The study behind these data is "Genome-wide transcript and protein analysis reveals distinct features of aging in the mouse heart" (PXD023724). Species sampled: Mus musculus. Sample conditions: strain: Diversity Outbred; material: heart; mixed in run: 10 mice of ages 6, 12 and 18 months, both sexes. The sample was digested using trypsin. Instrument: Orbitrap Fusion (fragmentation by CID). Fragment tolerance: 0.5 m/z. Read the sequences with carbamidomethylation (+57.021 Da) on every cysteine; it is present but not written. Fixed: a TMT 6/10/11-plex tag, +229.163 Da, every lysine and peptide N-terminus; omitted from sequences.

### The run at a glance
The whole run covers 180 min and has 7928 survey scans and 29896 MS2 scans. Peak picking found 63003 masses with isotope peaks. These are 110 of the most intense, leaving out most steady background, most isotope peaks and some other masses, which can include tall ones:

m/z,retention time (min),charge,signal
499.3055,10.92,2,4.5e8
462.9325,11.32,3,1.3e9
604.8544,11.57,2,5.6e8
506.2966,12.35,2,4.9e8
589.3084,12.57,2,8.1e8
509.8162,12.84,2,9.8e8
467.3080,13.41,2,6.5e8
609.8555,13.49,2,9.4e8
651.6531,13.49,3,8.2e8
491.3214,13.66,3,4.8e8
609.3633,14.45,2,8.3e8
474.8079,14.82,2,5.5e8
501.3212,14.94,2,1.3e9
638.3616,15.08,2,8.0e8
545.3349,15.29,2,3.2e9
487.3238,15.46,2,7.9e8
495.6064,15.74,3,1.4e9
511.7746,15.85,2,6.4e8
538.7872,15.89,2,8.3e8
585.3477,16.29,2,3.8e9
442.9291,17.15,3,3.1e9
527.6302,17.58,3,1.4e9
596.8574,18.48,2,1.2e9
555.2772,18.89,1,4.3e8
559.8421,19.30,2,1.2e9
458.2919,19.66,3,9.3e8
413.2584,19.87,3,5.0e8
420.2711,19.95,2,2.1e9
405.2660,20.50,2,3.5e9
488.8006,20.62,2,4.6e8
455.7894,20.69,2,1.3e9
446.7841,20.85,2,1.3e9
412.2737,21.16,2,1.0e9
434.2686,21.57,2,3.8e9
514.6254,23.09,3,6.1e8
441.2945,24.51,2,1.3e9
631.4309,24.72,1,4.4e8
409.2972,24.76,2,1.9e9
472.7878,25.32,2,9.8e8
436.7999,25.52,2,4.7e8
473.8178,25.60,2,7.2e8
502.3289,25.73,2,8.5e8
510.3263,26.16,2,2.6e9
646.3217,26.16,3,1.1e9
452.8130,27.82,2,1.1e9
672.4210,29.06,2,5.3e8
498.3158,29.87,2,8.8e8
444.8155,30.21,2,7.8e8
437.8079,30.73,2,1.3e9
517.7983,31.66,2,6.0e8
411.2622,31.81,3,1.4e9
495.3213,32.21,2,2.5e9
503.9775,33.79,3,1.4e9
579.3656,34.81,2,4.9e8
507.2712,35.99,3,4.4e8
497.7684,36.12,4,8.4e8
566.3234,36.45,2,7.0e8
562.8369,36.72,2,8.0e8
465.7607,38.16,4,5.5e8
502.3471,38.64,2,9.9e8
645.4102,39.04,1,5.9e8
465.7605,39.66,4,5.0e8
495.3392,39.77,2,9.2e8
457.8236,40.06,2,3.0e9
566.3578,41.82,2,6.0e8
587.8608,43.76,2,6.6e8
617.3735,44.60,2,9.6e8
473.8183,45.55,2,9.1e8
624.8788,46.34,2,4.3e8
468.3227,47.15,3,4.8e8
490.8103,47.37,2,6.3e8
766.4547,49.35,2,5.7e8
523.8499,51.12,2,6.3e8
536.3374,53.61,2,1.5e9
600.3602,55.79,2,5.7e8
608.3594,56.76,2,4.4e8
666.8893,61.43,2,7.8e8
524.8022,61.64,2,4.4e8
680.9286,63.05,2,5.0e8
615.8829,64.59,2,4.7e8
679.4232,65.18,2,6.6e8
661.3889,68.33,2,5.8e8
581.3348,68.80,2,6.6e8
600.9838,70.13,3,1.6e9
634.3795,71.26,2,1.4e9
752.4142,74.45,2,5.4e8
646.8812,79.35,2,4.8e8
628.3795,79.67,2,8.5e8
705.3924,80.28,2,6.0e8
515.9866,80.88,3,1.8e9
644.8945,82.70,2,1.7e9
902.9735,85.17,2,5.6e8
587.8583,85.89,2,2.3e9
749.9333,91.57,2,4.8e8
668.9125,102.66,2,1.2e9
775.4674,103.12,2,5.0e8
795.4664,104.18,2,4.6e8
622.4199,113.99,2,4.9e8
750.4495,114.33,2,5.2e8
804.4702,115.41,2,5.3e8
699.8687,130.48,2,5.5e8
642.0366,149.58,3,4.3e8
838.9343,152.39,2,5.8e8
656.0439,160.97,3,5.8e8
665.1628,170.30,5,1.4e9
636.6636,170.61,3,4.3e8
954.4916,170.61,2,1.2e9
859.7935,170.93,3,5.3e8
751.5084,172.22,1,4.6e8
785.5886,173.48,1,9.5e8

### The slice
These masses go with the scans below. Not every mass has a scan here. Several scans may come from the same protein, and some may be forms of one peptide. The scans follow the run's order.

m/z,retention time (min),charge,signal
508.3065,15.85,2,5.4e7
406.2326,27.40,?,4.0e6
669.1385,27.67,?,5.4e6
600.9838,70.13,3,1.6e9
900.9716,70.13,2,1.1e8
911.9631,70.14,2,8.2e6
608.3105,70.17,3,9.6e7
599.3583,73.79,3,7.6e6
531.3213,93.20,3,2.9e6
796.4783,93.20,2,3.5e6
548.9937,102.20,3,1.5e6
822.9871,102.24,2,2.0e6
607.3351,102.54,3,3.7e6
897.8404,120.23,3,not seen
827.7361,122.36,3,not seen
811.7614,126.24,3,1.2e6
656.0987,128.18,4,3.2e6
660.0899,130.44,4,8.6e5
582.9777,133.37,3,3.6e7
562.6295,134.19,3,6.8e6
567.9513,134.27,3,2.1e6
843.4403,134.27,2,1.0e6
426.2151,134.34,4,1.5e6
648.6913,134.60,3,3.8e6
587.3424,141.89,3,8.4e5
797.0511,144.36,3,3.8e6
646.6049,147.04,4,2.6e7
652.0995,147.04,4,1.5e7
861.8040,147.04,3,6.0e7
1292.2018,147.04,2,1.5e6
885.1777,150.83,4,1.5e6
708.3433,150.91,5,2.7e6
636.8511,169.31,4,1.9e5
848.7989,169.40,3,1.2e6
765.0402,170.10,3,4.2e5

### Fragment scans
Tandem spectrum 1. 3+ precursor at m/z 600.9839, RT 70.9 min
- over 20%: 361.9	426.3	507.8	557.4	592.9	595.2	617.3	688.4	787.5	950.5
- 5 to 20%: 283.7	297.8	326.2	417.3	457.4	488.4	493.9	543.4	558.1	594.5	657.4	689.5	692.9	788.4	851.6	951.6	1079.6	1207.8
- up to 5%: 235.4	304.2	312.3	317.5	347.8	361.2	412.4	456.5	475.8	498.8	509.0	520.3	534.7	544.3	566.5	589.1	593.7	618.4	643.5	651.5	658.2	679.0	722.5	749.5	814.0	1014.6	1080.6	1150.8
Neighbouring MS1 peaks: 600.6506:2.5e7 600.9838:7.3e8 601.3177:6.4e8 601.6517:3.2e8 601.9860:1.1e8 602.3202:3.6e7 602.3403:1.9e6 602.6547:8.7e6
Possible peptides: {"IGGHGAEYVAEALER": "firm, 99%"}
Source protein: a variant or close relative of Hemoglobin subunit alpha (Hba, P01942)
Peaks accounted for: y2 304.2, y3 417.3, y4 488.4, y5 617.3, y6 688.4, y7 787.5, y8 950.5, y9 1079.6, y11 1207.8, b3 457.4, b4 594.5, b4²⁺ 297.8, b5 651.5, b5²⁺ 326.2, b6 722.5, b6²⁺ 361.9, b7 851.6, b7²⁺ 426.3, b8 1014.6, b8²⁺ 507.8, b9²⁺ 557.4, b10²⁺ 592.9, b11²⁺ 657.4, b13²⁺ 749.5, b14²⁺ 814.0, prec-H2O³⁺ 595.2, y5 M+1 618.4, y6 M+1 689.5, y7 M+1 788.4, y8 M+1 951.6, y9 M+1 1080.6

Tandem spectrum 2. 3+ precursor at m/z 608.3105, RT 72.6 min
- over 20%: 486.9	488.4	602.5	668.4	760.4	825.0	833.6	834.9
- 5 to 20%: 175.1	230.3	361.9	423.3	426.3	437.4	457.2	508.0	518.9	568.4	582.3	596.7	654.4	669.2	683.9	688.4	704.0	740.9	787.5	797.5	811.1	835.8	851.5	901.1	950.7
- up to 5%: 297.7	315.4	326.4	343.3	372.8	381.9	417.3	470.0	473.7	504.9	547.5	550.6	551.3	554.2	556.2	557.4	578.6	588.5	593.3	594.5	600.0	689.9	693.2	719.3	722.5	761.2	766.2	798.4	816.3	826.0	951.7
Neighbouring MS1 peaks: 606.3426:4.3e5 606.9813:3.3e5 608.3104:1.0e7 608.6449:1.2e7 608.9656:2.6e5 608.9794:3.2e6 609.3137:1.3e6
Relative to scan 1, this peptide measures about 21.98 Da heavier. Recurring here: that scan's b3, b4, b6, b7, b7²⁺, b8²⁺, y3 and y4. Shifted by that mass, divided by the ion's charge: that scan's b11²⁺ to 668.4, b13²⁺ to 760.4, b14²⁺ to 825.0.
Possible peptides: {"IGGHGAEYVAEALER + a sodium ion in place of a proton (+21.982 Da) (site open)": "good, 90%"}
Source protein: a variant or close relative of Hemoglobin subunit alpha (Hba, P01942)
Peaks accounted for: y1 175.1, y3 417.3, y4 488.4, y8²⁺ 486.9, y9²⁺ 551.3, y12²⁺ 683.9, y14²⁺ 740.9, b1 343.3, b3 457.2, b4 594.5, b6 722.5, b7 851.5, b7²⁺ 426.3, b8²⁺ 508.0, b11²⁺ 668.4, b13²⁺ 760.4, b14²⁺ 825.0, b7-H2O 833.6, a1 315.4, prec-H2O³⁺ 602.5

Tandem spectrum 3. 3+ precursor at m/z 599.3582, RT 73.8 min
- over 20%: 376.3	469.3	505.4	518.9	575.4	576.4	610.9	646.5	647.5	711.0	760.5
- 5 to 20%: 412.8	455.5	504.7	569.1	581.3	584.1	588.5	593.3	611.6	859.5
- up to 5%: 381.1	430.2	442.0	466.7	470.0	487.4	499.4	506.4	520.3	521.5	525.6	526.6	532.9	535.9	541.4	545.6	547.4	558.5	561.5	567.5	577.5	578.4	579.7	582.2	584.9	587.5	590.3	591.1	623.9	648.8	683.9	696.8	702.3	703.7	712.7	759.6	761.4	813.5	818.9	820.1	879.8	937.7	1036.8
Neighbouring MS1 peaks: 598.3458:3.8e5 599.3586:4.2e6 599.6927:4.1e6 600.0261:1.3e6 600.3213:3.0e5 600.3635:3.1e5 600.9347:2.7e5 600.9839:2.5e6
Possible peptides: {"TLHDQLVLAAEK": "firm, 99%"}
Source protein: Angiotensinogen (Agt, P11859)
Peaks accounted for: y1 376.3, y2 505.4, y3 576.4, y4 647.5, y5 760.5, y6 859.5, b3 581.3, b5²⁺ 412.8, b6 937.7, b6²⁺ 469.3, b7 1036.8, b7²⁺ 518.9, b8²⁺ 575.4, b9²⁺ 610.9, b10²⁺ 646.5, b11²⁺ 711.0, y3-H2O 558.5, prec-H2O³⁺ 593.3, y2 M+1 506.4, y3 M+1 577.5, b3 M+1 582.2, y5 M+1 761.4

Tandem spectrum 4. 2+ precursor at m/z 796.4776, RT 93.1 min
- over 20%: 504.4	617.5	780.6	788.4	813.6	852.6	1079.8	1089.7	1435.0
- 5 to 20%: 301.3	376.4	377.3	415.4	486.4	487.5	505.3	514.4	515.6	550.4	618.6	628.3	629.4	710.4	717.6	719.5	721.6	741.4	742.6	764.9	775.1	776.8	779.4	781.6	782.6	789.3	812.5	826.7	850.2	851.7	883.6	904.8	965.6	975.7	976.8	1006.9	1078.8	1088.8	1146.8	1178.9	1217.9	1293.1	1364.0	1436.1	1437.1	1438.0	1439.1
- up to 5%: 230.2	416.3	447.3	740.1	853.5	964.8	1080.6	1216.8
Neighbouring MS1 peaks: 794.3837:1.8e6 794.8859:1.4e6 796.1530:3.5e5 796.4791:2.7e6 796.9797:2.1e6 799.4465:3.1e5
Possible peptides: {"ANVNLAYLGAK": "firm, 99%"}
Source protein: RNA-binding protein 38 (Rbm38, Q62176) (or a close relative)
Peaks accounted for: y1 376.4, y2 447.3, y3 504.4, y4 617.5, y5 780.6, y6 851.7, y7 964.8, y8 1078.8, b1 301.3, b2 415.4, b3 514.4, b4 628.3, b5 741.4, b6 812.5, b7 975.7, b8 1088.8, b10 1216.8, a3 or y3-H2O 486.4, y3 M+1 505.3, y4 M+1 618.6, b5 M+1 742.6

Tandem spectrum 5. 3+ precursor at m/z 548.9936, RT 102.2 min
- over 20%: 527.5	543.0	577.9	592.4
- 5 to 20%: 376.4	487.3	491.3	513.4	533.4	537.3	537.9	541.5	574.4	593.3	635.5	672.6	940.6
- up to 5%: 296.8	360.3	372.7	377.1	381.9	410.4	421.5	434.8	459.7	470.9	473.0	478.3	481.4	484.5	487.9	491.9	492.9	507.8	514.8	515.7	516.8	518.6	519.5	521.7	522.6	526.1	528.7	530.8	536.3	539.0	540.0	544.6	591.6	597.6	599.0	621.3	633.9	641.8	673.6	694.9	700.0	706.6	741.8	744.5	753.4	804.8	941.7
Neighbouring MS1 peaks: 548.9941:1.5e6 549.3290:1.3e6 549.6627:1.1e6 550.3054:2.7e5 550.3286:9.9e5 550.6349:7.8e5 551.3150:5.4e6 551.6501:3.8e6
Possible peptides: {"IVVMPGGGITDK": "firm, 99%"}
Source protein: Copper homeostasis protein cutC homolog (Cutc, Q9D8X1)
Peaks accounted for: y1 376.4, y2 491.3, y3 592.4, y3²⁺ 296.8, y8²⁺ 487.3, b3 541.5, b4 672.6, b8 940.6, b8²⁺ 470.9, b9²⁺ 527.5, b10²⁺ 577.9, b11²⁺ 635.5, y3-H2O 574.4, y5-H2O 744.5, a3 513.4, prec-H2O³⁺ 543.0, y3 M+1 593.3, b4 M+1 673.6, b8 M+1 941.7

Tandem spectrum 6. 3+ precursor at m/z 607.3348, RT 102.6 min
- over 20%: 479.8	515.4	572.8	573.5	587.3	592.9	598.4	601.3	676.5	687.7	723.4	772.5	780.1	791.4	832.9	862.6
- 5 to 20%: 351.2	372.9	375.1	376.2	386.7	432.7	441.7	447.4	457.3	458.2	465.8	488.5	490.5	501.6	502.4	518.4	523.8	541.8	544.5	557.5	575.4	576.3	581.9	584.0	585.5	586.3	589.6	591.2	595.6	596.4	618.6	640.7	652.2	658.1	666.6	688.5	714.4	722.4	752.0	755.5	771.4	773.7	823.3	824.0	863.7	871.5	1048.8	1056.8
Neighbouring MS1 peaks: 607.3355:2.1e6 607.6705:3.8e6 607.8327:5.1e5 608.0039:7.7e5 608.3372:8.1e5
Possible peptides: {"RAFPAWADTSILSR": "firm, 99%"}
Source protein: Methylmalonate-semialdehyde/malonate-semialdehyde dehydrogenase [acylating], mitochondrial (Aldh6a1, Q9EQ20)
Peaks accounted for: y3 375.1, y4 488.5, y5 575.4, y6 676.5, y7 791.4, y8 862.6, b2 457.3, b5 772.5, b6²⁺ 479.8, b7²⁺ 515.4, b8²⁺ 572.8, b11²⁺ 723.4, b12²⁺ 780.1, prec-H2O³⁺ 601.3, b5 M+1 773.7, y8 M+1 863.7

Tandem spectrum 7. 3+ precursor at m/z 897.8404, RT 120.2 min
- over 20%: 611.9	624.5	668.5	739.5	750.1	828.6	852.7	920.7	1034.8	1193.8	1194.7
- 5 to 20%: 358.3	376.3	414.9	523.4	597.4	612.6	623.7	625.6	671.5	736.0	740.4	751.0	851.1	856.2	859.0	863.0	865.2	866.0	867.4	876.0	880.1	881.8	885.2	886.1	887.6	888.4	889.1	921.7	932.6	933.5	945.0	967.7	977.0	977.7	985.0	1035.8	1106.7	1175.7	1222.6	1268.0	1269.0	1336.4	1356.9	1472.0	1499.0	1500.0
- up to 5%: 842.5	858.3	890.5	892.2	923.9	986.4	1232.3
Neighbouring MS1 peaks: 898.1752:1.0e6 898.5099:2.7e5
Possible peptides: {"QLKPPAELYPEDIN[Deamidated]TFK": "firm, 99%"}
Source protein: MICOS complex subunit Mic60 (Immt, Q8CAQ8)
Peaks accounted for: y1 376.3, y2 523.4, y3 624.5, y4 739.5, y5 852.7, y6 967.7, y8 1193.8, y8²⁺ 597.4, y9 1356.9, y14²⁺ 932.6, b1 358.3, b3 828.6, b3²⁺ 414.9, b7²⁺ 611.9, b8²⁺ 668.5, b9 1499.0, b9²⁺ 750.1, b11²⁺ 863.0, b12²⁺ 920.7, b13²⁺ 977.0, b14²⁺ 1034.8, y8-H2O 1175.7, y3 M+1 625.6, y4 M+1 740.4, y8 M+1 1194.7, b9 M+1 1500.0

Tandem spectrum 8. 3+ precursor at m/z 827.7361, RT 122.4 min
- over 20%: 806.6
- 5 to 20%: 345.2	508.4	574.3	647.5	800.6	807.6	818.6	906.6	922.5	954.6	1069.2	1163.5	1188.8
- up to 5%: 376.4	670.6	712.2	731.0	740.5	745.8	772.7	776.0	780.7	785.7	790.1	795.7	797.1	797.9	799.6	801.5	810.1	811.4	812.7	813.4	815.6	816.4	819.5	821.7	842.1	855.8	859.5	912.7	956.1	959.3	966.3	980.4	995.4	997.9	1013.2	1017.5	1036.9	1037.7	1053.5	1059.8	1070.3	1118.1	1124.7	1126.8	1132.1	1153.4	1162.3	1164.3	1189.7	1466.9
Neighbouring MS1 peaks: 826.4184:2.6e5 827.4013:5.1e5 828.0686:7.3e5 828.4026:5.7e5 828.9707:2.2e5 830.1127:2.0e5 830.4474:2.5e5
Possible peptides: {"N[Deamidated]NDGRIDYDEFLEFM[Oxidation]K": "good, 90%", "NN[Deamidated]DGRIDYDEFLEFM[Oxidation]K": "speculative, 5%"}
The site of the modification is ambiguous.
Source protein: Troponin C, slow skeletal and cardiac muscles (Tnnc1, P19123)
Peaks accounted for under the best match: y1 376.4, y3 670.6, y6 1059.8, y7 1188.8, y13²⁺ 954.6, y15²⁺ 1069.2, b1 345.2, b3 574.3, b7²⁺ 508.4, b9²⁺ 647.5, b10²⁺ 712.2, b11²⁺ 785.7, b12²⁺ 842.1, b13²⁺ 906.6, b15²⁺ 1053.5, y7 M+1 1189.7

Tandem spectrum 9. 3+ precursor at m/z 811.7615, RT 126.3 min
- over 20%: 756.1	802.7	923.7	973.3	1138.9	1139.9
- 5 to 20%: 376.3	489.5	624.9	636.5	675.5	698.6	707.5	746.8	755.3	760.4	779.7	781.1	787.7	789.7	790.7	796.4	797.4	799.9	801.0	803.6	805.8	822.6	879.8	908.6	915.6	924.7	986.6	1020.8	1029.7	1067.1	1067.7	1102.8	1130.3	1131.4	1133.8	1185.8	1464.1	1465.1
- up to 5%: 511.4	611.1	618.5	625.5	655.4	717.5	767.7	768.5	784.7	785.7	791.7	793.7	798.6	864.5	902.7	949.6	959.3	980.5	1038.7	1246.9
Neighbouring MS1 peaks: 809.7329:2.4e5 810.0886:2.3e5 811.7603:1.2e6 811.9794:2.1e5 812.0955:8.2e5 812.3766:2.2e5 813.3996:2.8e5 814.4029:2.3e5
Possible peptides: {"ASQNSFRVEFDTFGELK": "firm, 99%"}
Source protein: Fumarate hydratase, mitochondrial (Fh, P97807)
Peaks accounted for: y1 376.3, y2 489.5, y3 618.5, y4 675.5, y5 822.6, y6 923.7, y7 1038.7, y8 1185.8, y10²⁺ 707.5, y11²⁺ 785.7, y13²⁺ 902.7, y16²⁺ 1067.1, b5 717.5, b6 864.5, b9²⁺ 624.9, b11²⁺ 756.1, b14²⁺ 908.6, b15²⁺ 973.3, b16²⁺ 1029.7, b12-H2O²⁺ 797.4, y6 M+1 924.7

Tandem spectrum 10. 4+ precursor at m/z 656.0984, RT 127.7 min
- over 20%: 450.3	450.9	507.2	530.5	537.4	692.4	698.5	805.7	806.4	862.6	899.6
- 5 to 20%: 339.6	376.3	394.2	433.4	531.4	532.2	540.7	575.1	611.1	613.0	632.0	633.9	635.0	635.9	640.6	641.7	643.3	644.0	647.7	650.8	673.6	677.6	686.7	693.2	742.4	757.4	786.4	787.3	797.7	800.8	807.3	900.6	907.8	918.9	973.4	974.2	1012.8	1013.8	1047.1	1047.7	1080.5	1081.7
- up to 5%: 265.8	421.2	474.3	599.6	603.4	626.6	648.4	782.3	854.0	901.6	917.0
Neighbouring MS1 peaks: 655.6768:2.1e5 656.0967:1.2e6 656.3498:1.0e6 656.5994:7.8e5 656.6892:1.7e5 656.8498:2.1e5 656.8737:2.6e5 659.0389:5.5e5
Possible peptides: {"SGLGELILPENEPGSSIM[Oxidation]PGK, carrying a sodium ion in place of a proton (+21.982 Da) at an undetermined site": "fair, 75%", "SGLGELILPENEP[Oxidation]GSSIMPGK with a sodium ion in place of a proton (+21.982 Da) (unlocalised)": "speculative, 10%"}
The site of the modification is ambiguous.
Source protein: Fumarate hydratase, mitochondrial (Fh, P97807)
Peaks accounted for under the best match: y1 376.3, y2 433.4, y3 530.5, y3²⁺ 265.8, y4 677.6, y4²⁺ 339.6, y11²⁺ 692.4, y13²⁺ 805.7, b5 673.6, b6 786.4, b7 899.6, b8 1012.8, b8²⁺ 507.2, b17²⁺ 973.4, b10-H2O²⁺ 611.1, b16-H2O²⁺ 907.8, y3 M+1 531.4, b6 M+1 787.3, b7 M+1 900.6, b8 M+1 1013.8

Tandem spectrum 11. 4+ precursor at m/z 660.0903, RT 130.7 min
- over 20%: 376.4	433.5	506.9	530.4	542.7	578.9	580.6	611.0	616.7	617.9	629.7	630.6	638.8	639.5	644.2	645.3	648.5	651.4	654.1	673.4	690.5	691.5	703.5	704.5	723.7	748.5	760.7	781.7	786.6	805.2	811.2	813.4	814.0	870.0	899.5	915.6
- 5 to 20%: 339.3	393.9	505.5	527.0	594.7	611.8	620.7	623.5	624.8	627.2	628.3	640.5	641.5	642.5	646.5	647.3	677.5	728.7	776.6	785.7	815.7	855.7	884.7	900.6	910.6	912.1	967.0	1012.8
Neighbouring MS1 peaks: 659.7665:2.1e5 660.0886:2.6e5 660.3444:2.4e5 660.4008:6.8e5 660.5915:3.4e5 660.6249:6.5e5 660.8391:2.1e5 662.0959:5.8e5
Possible peptides: {"SGLGELILPENEPGSSIM[Oxidation]PGK with a calcium ion in place of two protons (+37.947 Da) (unlocalised)": "speculative, 25%", "SGLGELILPENEP[Oxidation]GSSIMPGK with a calcium ion in place of two protons (+37.947 Da); the site is not settled": "speculative, 10%"}
The site of the modification is ambiguous.
Source protein: Fumarate hydratase, mitochondrial (Fh, P97807), if the peptide is right
Peaks accounted for under the best match: y1 376.4, y3 530.4, y4 677.5, y4²⁺ 339.3, y13²⁺ 813.4, y14²⁺ 870.0, b5 673.4, b7 899.5, b10²⁺ 638.8, b12²⁺ 760.7, b16-H2O²⁺ 915.6, b7 M+1 900.6

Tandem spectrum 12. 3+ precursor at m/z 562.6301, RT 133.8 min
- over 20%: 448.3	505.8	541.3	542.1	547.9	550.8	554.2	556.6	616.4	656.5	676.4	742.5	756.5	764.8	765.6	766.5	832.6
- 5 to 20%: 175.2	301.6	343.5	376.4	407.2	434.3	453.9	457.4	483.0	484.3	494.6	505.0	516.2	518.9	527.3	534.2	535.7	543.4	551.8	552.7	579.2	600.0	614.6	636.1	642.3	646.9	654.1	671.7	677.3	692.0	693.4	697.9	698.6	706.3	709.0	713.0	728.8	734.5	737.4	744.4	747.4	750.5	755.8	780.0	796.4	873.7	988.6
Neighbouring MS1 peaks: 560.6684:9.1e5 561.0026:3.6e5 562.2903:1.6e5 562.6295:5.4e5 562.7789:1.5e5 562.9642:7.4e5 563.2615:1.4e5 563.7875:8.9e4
Against scan 6, the neutral mass is about 134.11 Da lighter. Shared peaks include scan 6's y6. Shifted by that mass, divided by the ion's charge: that scan's b8²⁺ to 505.8 (b7²⁺ here), b11²⁺ to 656.5 (b10²⁺ here), b12²⁺ to 713.0 (b11²⁺ here).
Possible peptides: {"AFPAWADTSILSR and a sodium ion in place of a proton (+21.982 Da), position not fixed by the fragments": "good, 90%"}
Source protein: Methylmalonate-semialdehyde/malonate-semialdehyde dehydrogenase [acylating], mitochondrial (Aldh6a1, Q9EQ20)
Peaks accounted for: y1 175.2, y6 676.4, y7²⁺ 407.2, y9²⁺ 535.7, y12²⁺ 693.4, b2 448.3, b4 616.4, b6 873.7, b7²⁺ 505.8, b9²⁺ 600.0, b10²⁺ 656.5, b11²⁺ 713.0, b12²⁺ 756.5, b12-H2O²⁺ 747.4, y6 M+1 677.3

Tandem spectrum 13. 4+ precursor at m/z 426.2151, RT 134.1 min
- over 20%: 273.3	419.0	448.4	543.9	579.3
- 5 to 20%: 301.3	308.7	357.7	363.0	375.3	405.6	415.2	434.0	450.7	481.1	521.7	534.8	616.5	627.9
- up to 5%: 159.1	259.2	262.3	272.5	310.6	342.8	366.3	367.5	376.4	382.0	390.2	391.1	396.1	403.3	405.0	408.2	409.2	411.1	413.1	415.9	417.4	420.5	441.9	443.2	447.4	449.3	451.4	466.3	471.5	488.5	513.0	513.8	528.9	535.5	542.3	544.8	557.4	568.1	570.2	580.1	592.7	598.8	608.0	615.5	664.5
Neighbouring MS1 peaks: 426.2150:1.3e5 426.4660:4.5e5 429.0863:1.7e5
Against scan 12, the neutral mass is about 15.96 Da heavier. Shared peaks include that scan's b2 and b4. Moved by the same mass, divided by the ion's charge: scan 12's y7²⁺ to 415.2, y9²⁺ to 543.9.
Possible peptides: {"AFPAWADTSILSR + a calcium ion in place of two protons (+37.947 Da) (site open)": "good, 90%"}
Source protein: Methylmalonate-semialdehyde/malonate-semialdehyde dehydrogenase [acylating], mitochondrial (Aldh6a1, Q9EQ20)
Peaks accounted for: y2 262.3, y3 375.3, y7²⁺ 415.2, y9²⁺ 543.9, y10²⁺ 579.3, y11²⁺ 627.9, b1 301.3, b2 448.4, b4 616.5, a1 or b3²⁺ 273.3, imm(W) 159.1, y3 M+1 376.4, b2 M+1 449.3

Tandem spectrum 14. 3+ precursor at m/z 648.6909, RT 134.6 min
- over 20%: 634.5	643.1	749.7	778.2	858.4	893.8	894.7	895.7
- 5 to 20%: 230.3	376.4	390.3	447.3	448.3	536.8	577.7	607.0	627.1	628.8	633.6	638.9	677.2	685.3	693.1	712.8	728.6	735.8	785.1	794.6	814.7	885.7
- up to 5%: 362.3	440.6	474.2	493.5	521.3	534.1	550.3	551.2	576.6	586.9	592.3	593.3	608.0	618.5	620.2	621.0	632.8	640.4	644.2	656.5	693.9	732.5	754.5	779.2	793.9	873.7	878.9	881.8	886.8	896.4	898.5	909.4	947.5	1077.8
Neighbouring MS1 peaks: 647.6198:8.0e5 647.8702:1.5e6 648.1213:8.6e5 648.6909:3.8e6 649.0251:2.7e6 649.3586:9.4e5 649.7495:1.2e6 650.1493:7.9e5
Possible peptides: {"CMALSTAILVGEAK and a sodium ion in place of a proton (+21.982 Da), position not fixed by the fragments": "good, 90%"}
Source protein: Methylmalonate-semialdehyde/malonate-semialdehyde dehydrogenase [acylating], mitochondrial (Aldh6a1, Q9EQ20)
Peaks accounted for: y1 376.4, y2 447.3, y5 754.5, y11²⁺ 677.2, y12²⁺ 712.8, y13²⁺ 778.2, b1 390.3, b2 521.3, b3 592.3, b8 1077.8, b12²⁺ 749.7, b13²⁺ 785.1, a1 362.3, prec-H2O³⁺ 643.1, y2 M+1 448.3

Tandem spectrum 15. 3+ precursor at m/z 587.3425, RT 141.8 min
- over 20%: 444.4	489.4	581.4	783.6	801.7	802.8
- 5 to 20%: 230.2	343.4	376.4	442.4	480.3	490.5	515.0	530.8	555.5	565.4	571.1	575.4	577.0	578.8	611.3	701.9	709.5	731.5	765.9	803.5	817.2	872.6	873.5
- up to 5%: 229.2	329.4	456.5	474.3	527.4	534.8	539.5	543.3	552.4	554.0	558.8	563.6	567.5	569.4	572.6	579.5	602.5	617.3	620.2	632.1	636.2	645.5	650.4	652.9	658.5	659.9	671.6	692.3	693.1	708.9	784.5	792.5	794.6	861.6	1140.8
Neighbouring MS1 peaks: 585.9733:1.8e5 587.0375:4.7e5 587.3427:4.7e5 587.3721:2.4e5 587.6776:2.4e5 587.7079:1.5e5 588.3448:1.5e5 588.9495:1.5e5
Possible peptides: {"IVLLDSSLEYK, carrying a sodium ion in place of a proton (+21.982 Da) at an undetermined site": "fair, 65%"}
Source protein: T-complex protein 1 subunit gamma (Cct3, P80318), if the peptide is right
Peaks accounted for: y1 376.4, y2 539.5, y4 803.5, y6²⁺ 489.4, y10²⁺ 709.5, b1 343.4, b2 442.4, b3 555.5, b5 783.6, b10²⁺ 693.1, prec-H2O³⁺ 581.4, b5 M+1 784.5

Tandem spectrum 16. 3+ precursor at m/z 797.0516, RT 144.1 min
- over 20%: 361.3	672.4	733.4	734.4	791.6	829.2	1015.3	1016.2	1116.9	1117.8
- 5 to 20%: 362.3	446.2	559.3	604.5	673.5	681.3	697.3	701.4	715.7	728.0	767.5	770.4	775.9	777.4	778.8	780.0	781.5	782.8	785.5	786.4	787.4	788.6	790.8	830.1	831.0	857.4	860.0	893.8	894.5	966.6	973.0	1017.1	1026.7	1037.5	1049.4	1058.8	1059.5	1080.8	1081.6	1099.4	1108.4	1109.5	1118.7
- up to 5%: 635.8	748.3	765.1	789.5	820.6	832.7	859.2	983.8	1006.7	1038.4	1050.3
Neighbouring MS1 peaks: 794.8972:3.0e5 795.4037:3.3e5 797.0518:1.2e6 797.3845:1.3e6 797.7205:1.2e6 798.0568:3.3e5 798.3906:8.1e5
Possible peptides: no reliable match

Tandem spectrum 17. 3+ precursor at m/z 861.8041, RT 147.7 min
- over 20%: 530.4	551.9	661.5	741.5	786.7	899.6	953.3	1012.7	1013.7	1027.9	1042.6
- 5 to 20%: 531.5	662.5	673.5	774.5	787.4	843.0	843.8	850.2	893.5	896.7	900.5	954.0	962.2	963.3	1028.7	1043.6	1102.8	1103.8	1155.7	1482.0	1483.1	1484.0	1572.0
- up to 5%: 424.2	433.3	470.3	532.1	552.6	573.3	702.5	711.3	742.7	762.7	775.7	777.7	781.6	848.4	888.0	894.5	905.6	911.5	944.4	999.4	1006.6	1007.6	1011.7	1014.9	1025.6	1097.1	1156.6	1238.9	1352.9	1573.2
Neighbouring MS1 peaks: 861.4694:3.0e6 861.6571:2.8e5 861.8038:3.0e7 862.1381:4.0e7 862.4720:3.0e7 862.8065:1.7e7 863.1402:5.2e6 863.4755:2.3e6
Possible peptides: {"SGLGELILPENEPGSSIMPGK": "firm, 99%"}
Source protein: Fumarate hydratase, mitochondrial (Fh, P97807)
Peaks accounted for: y2 433.3, y3 530.4, y4 661.5, y5 774.5, y9 1102.8, y9²⁺ 551.9, y13 1572.0, y13²⁺ 786.7, y14²⁺ 843.0, b8 1012.7, b10 1238.9, b11 1352.9, b12 1482.0, b12²⁺ 741.5, b16²⁺ 905.6, b17²⁺ 962.2, b18²⁺ 1027.9, y17-H2O²⁺ 1011.7, b16-H2O²⁺ 896.7, b17-H2O²⁺ 953.3, b7 or y15²⁺ 899.6, y3 M+1 531.5, y4 M+1 662.5, y5 M+1 775.7, b8 M+1 1013.7, y9 M+1 1103.8, b12 M+1 1483.1, y13 M+1 1573.2

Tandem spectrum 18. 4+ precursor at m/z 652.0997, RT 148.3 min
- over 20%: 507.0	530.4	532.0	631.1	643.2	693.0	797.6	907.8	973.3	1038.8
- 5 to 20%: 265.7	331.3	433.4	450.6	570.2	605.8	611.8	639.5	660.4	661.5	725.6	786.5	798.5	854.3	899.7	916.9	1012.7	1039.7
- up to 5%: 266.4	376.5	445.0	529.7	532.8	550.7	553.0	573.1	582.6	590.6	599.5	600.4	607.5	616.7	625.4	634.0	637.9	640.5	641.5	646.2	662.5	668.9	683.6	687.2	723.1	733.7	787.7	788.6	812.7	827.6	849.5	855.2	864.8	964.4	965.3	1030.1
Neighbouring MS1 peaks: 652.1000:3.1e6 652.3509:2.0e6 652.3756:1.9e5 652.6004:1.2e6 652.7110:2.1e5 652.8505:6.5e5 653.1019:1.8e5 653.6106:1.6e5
Possible peptides: {"SGLGELILPENEPGSSIMPGK, carrying a sodium ion in place of a proton (+21.982 Da) at an undetermined site": "tentative, 40%"}
Source protein: Fumarate hydratase, mitochondrial (Fh, P97807), if the peptide is right
Peaks accounted for: y1 376.5, y2 433.4, y3 530.4, y3²⁺ 265.7, y4 661.5, y4²⁺ 331.3, y13²⁺ 797.6, b6 786.5, b7 899.7, b7²⁺ 450.6, b8 1012.7, b8²⁺ 507.0, b10²⁺ 631.1, b16²⁺ 916.9, b17²⁺ 973.3, b18²⁺ 1038.8, y4 M+1 662.5

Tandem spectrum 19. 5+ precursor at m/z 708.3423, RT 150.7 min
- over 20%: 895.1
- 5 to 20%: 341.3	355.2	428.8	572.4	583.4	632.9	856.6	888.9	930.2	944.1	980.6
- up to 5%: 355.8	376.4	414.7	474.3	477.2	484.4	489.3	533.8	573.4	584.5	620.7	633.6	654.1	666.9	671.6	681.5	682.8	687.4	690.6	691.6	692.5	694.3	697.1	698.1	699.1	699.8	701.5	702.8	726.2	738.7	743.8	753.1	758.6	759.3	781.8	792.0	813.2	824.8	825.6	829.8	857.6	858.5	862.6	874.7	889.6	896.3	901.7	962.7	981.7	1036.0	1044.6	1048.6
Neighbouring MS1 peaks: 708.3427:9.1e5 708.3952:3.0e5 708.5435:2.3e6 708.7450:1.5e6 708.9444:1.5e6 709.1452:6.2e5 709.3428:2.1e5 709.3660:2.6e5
Possible peptides: {"LNDHFPLVVWQTGSGTQTNMNVNEVISNR and a calcium ion in place of two protons (+37.947 Da), position not fixed by the fragments": "good, 90%"}
Source protein: Fumarate hydratase, mitochondrial (Fh, P97807)
Peaks accounted for: y3 376.4, y4 489.3, y17²⁺ 930.2, y18²⁺ 980.6, b3 572.4, b4²⁺ 355.2, b5 856.6, b5²⁺ 428.8, b8²⁺ 583.4, b3 M+1 573.4, b5 M+1 857.6

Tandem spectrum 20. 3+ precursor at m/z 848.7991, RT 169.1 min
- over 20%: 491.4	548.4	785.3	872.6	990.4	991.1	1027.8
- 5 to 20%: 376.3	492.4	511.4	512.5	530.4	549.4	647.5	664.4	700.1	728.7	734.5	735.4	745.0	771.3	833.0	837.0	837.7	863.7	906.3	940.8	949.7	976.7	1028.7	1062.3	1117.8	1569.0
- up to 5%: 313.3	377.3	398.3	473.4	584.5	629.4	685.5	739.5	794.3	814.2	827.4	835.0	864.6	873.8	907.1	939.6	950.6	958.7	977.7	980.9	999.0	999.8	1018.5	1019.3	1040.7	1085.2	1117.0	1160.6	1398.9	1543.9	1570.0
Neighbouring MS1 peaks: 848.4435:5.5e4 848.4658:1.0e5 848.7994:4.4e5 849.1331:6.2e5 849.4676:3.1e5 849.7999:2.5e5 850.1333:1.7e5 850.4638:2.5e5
Possible peptides: {"PALPYTPGSDVAGIIESVGDK": "firm, 99%"}
Source protein: Quinone oxidoreductase (Cryz, P47199)
Peaks accounted for: y1 376.3, y2 491.4, y3 548.4, y4 647.5, y5 734.5, y6 863.7, y7 976.7, y15²⁺ 837.0, b2 398.3, b3 511.4, b6 872.6, b11²⁺ 664.4, b12 1398.9, b12²⁺ 700.1, b13²⁺ 728.7, b14 1569.0, b14²⁺ 785.3, b16²⁺ 906.3, b17²⁺ 949.7, b18²⁺ 999.0, b19²⁺ 1027.8, b20²⁺ 1085.2, y2-H2O 473.4, y3-H2O 530.4, y4-H2O 629.4, y7-H2O 958.7, b17-H2O²⁺ 940.8, b18-H2O²⁺ 990.4, y1 M+1 377.3, y2 M+1 492.4, b3 M+1 512.5, y3 M+1 549.4, y5 M+1 735.4, y6 M+1 864.6, b6 M+1 873.8, y7 M+1 977.7, b14 M+1 1570.0

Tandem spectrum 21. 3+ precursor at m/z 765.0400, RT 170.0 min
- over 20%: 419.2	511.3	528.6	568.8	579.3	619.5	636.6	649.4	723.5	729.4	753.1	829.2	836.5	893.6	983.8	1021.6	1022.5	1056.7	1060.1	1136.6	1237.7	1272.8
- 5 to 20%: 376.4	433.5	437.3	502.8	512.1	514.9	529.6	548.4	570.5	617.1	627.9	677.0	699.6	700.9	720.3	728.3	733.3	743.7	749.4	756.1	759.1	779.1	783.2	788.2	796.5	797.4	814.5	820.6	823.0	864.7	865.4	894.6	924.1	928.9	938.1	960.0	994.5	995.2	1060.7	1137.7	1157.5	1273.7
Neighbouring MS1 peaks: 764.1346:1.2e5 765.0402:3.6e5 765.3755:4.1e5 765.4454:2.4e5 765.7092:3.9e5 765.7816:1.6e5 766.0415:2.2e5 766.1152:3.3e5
Possible peptides: {"FTNMLGYTDPQFTELMR": "firm, 99%"}
Source protein: Citrate synthase, mitochondrial (Cs, Q9CZU6)
Peaks accounted for: y4 548.4, y5 649.4, y6 796.5, y8 1021.6, y8²⁺ 511.3, y9 1136.6, y9²⁺ 568.8, y10 1237.7, y10²⁺ 619.5, y11²⁺ 700.9, y12²⁺ 729.4, b4 723.5, b5 836.5, b6 893.6, b7 1056.7, b8²⁺ 579.3, b9 1272.8, b11²⁺ 749.4, b12²⁺ 823.0, b14²⁺ 938.1, b15²⁺ 994.5, b16²⁺ 1060.1, b8-H2O²⁺ 570.5, b9-H2O²⁺ 627.9, b13-H2O²⁺ 864.7, b6 M+1 894.6, y8 M+1 1022.5, y9 M+1 1137.7, b9 M+1 1273.7

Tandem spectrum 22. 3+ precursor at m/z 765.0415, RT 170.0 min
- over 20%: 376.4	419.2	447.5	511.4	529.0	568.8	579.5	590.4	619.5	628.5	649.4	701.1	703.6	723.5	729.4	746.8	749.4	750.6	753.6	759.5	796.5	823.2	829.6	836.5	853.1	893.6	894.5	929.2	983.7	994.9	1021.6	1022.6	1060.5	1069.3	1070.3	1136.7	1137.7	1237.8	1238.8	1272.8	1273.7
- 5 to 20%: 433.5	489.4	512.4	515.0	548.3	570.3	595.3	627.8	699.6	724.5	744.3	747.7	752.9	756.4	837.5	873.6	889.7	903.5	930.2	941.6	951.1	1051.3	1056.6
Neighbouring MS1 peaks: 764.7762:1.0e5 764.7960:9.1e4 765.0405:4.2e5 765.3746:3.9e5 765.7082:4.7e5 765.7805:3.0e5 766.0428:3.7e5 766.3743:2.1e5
The same precursor as scan 21 and at about the same time. Recurring here: that scan's y8, y8²⁺, y9, y9²⁺, y10, y10²⁺, y11²⁺ and y12²⁺.
Possible peptides: {"FTNMLGYTDPQFTELMR": "firm, 99%"}
Source protein: Citrate synthase, mitochondrial (Cs, Q9CZU6)
Peaks accounted for: y3 419.2, y4 548.3, y5 649.4, y6 796.5, y8 1021.6, y8²⁺ 511.4, y9 1136.7, y9²⁺ 568.8, y10 1237.8, y10²⁺ 619.5, y11²⁺ 701.1, y12²⁺ 729.4, b4 723.5, b5 836.5, b6 893.6, b7 1056.6, b8²⁺ 579.5, b9 1272.8, b11²⁺ 749.4, b12²⁺ 823.2, b13²⁺ 873.6, b15²⁺ 994.9, b14-H2O²⁺ 929.2, b16-H2O²⁺ 1051.3, prec-H2O³⁺ 759.5, b4 M+1 724.5, b5 M+1 837.5, b6 M+1 894.5, y8 M+1 1022.6, y9 M+1 1137.7, y10 M+1 1238.8, b9 M+1 1273.7

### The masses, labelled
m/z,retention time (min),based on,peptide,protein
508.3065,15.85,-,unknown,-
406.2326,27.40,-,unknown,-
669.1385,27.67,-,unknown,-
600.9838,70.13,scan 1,IGGHGAEYVAEALER,a variant or close relative of Hba
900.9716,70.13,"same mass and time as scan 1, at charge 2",IGGHGAEYVAEALER,a variant or close relative of Hba
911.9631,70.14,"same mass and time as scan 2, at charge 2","IGGHGAEYVAEALER and a sodium ion in place of a proton (+21.982 Da), position not fixed by the fragments",a variant or close relative of Hba
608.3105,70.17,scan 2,"IGGHGAEYVAEALER, carrying a sodium ion in place of a proton (+21.982 Da) at an undetermined site",a variant or close relative of Hba
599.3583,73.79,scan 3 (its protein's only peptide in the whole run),TLHDQLVLAAEK,Agt (rests on one peptide)
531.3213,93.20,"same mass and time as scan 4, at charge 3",ANVNLAYLGAK,Rbm38 (or a close relative)
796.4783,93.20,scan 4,ANVNLAYLGAK,Rbm38 (or a close relative)
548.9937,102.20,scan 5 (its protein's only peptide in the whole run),IVVMPGGGITDK,Cutc (rests on one peptide)
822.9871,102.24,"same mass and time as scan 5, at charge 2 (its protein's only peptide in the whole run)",IVVMPGGGITDK,Cutc (rests on one peptide)
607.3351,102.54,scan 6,RAFPAWADTSILSR,Aldh6a1
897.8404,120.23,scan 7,QLKPPAELYPEDIN[Deamidated]TFK,Immt
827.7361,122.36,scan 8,N[Deamidated]NDGRIDYDEFLEFM[Oxidation]K (site uncertain),Tnnc1
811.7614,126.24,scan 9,ASQNSFRVEFDTFGELK,Fh
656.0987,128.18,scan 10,"SGLGELILPENEPGSSIM[Oxidation]PGK, carrying a sodium ion in place of a proton (+21.982 Da) at an undetermined site (site uncertain)",Fh
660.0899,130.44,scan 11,"SGLGELILPENEPGSSIM[Oxidation]PGK plus a calcium ion in place of two protons (+37.947 Da), site not determined (only a guess)","Fh, if the peptide is right"
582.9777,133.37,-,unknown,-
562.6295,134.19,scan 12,"AFPAWADTSILSR plus a sodium ion in place of a proton (+21.982 Da), site not determined",Aldh6a1
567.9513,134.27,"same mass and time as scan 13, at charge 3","AFPAWADTSILSR plus a calcium ion in place of two protons (+37.947 Da), site not determined",Aldh6a1
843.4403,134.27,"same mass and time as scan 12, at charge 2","AFPAWADTSILSR and a sodium ion in place of a proton (+21.982 Da), position not fixed by the fragments",Aldh6a1
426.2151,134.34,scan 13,"AFPAWADTSILSR plus a calcium ion in place of two protons (+37.947 Da), site not determined",Aldh6a1
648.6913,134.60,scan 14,CMALSTAILVGEAK with a sodium ion in place of a proton (+21.982 Da) (unlocalised),Aldh6a1
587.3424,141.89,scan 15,"IVLLDSSLEYK and a sodium ion in place of a proton (+21.982 Da), position not fixed by the fragments (uncertain)","Cct3, if the peptide is right"
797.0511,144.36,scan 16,unknown,-
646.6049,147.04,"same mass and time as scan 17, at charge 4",SGLGELILPENEPGSSIMPGK,Fh
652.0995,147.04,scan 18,"SGLGELILPENEPGSSIMPGK plus a sodium ion in place of a proton (+21.982 Da), site not determined (only a guess)","Fh, if the peptide is right"
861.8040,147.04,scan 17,SGLGELILPENEPGSSIMPGK,Fh
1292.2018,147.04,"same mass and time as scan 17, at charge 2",SGLGELILPENEPGSSIMPGK,Fh
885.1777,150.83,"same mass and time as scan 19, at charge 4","LNDHFPLVVWQTGSGTQTNMNVNEVISNR, carrying a calcium ion in place of two protons (+37.947 Da) at an undetermined site",Fh
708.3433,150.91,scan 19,LNDHFPLVVWQTGSGTQTNMNVNEVISNR + a calcium ion in place of two protons (+37.947 Da) (site open),Fh
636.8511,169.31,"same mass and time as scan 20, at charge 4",PALPYTPGSDVAGIIESVGDK,Cryz
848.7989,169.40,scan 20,PALPYTPGSDVAGIIESVGDK,Cryz
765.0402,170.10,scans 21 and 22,FTNMLGYTDPQFTELMR,Cs

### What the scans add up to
- Scans 6, 12, 13 and 14: 3 peptides of Methylmalonate-semialdehyde/malonate-semialdehyde dehydrogenase [acylating], mitochondrial (Aldh6a1, Q9EQ20). These scans cover residues 88-101 and 317-330 of its 535 residues.
- Scans 9, 10, 17 and 19: 3 peptides of Fumarate hydratase, mitochondrial (Fh, P97807). These scans cover residues 42-58, 129-157 and 348-368 of its 507 residues. Scans 11 and 18 may belong here too.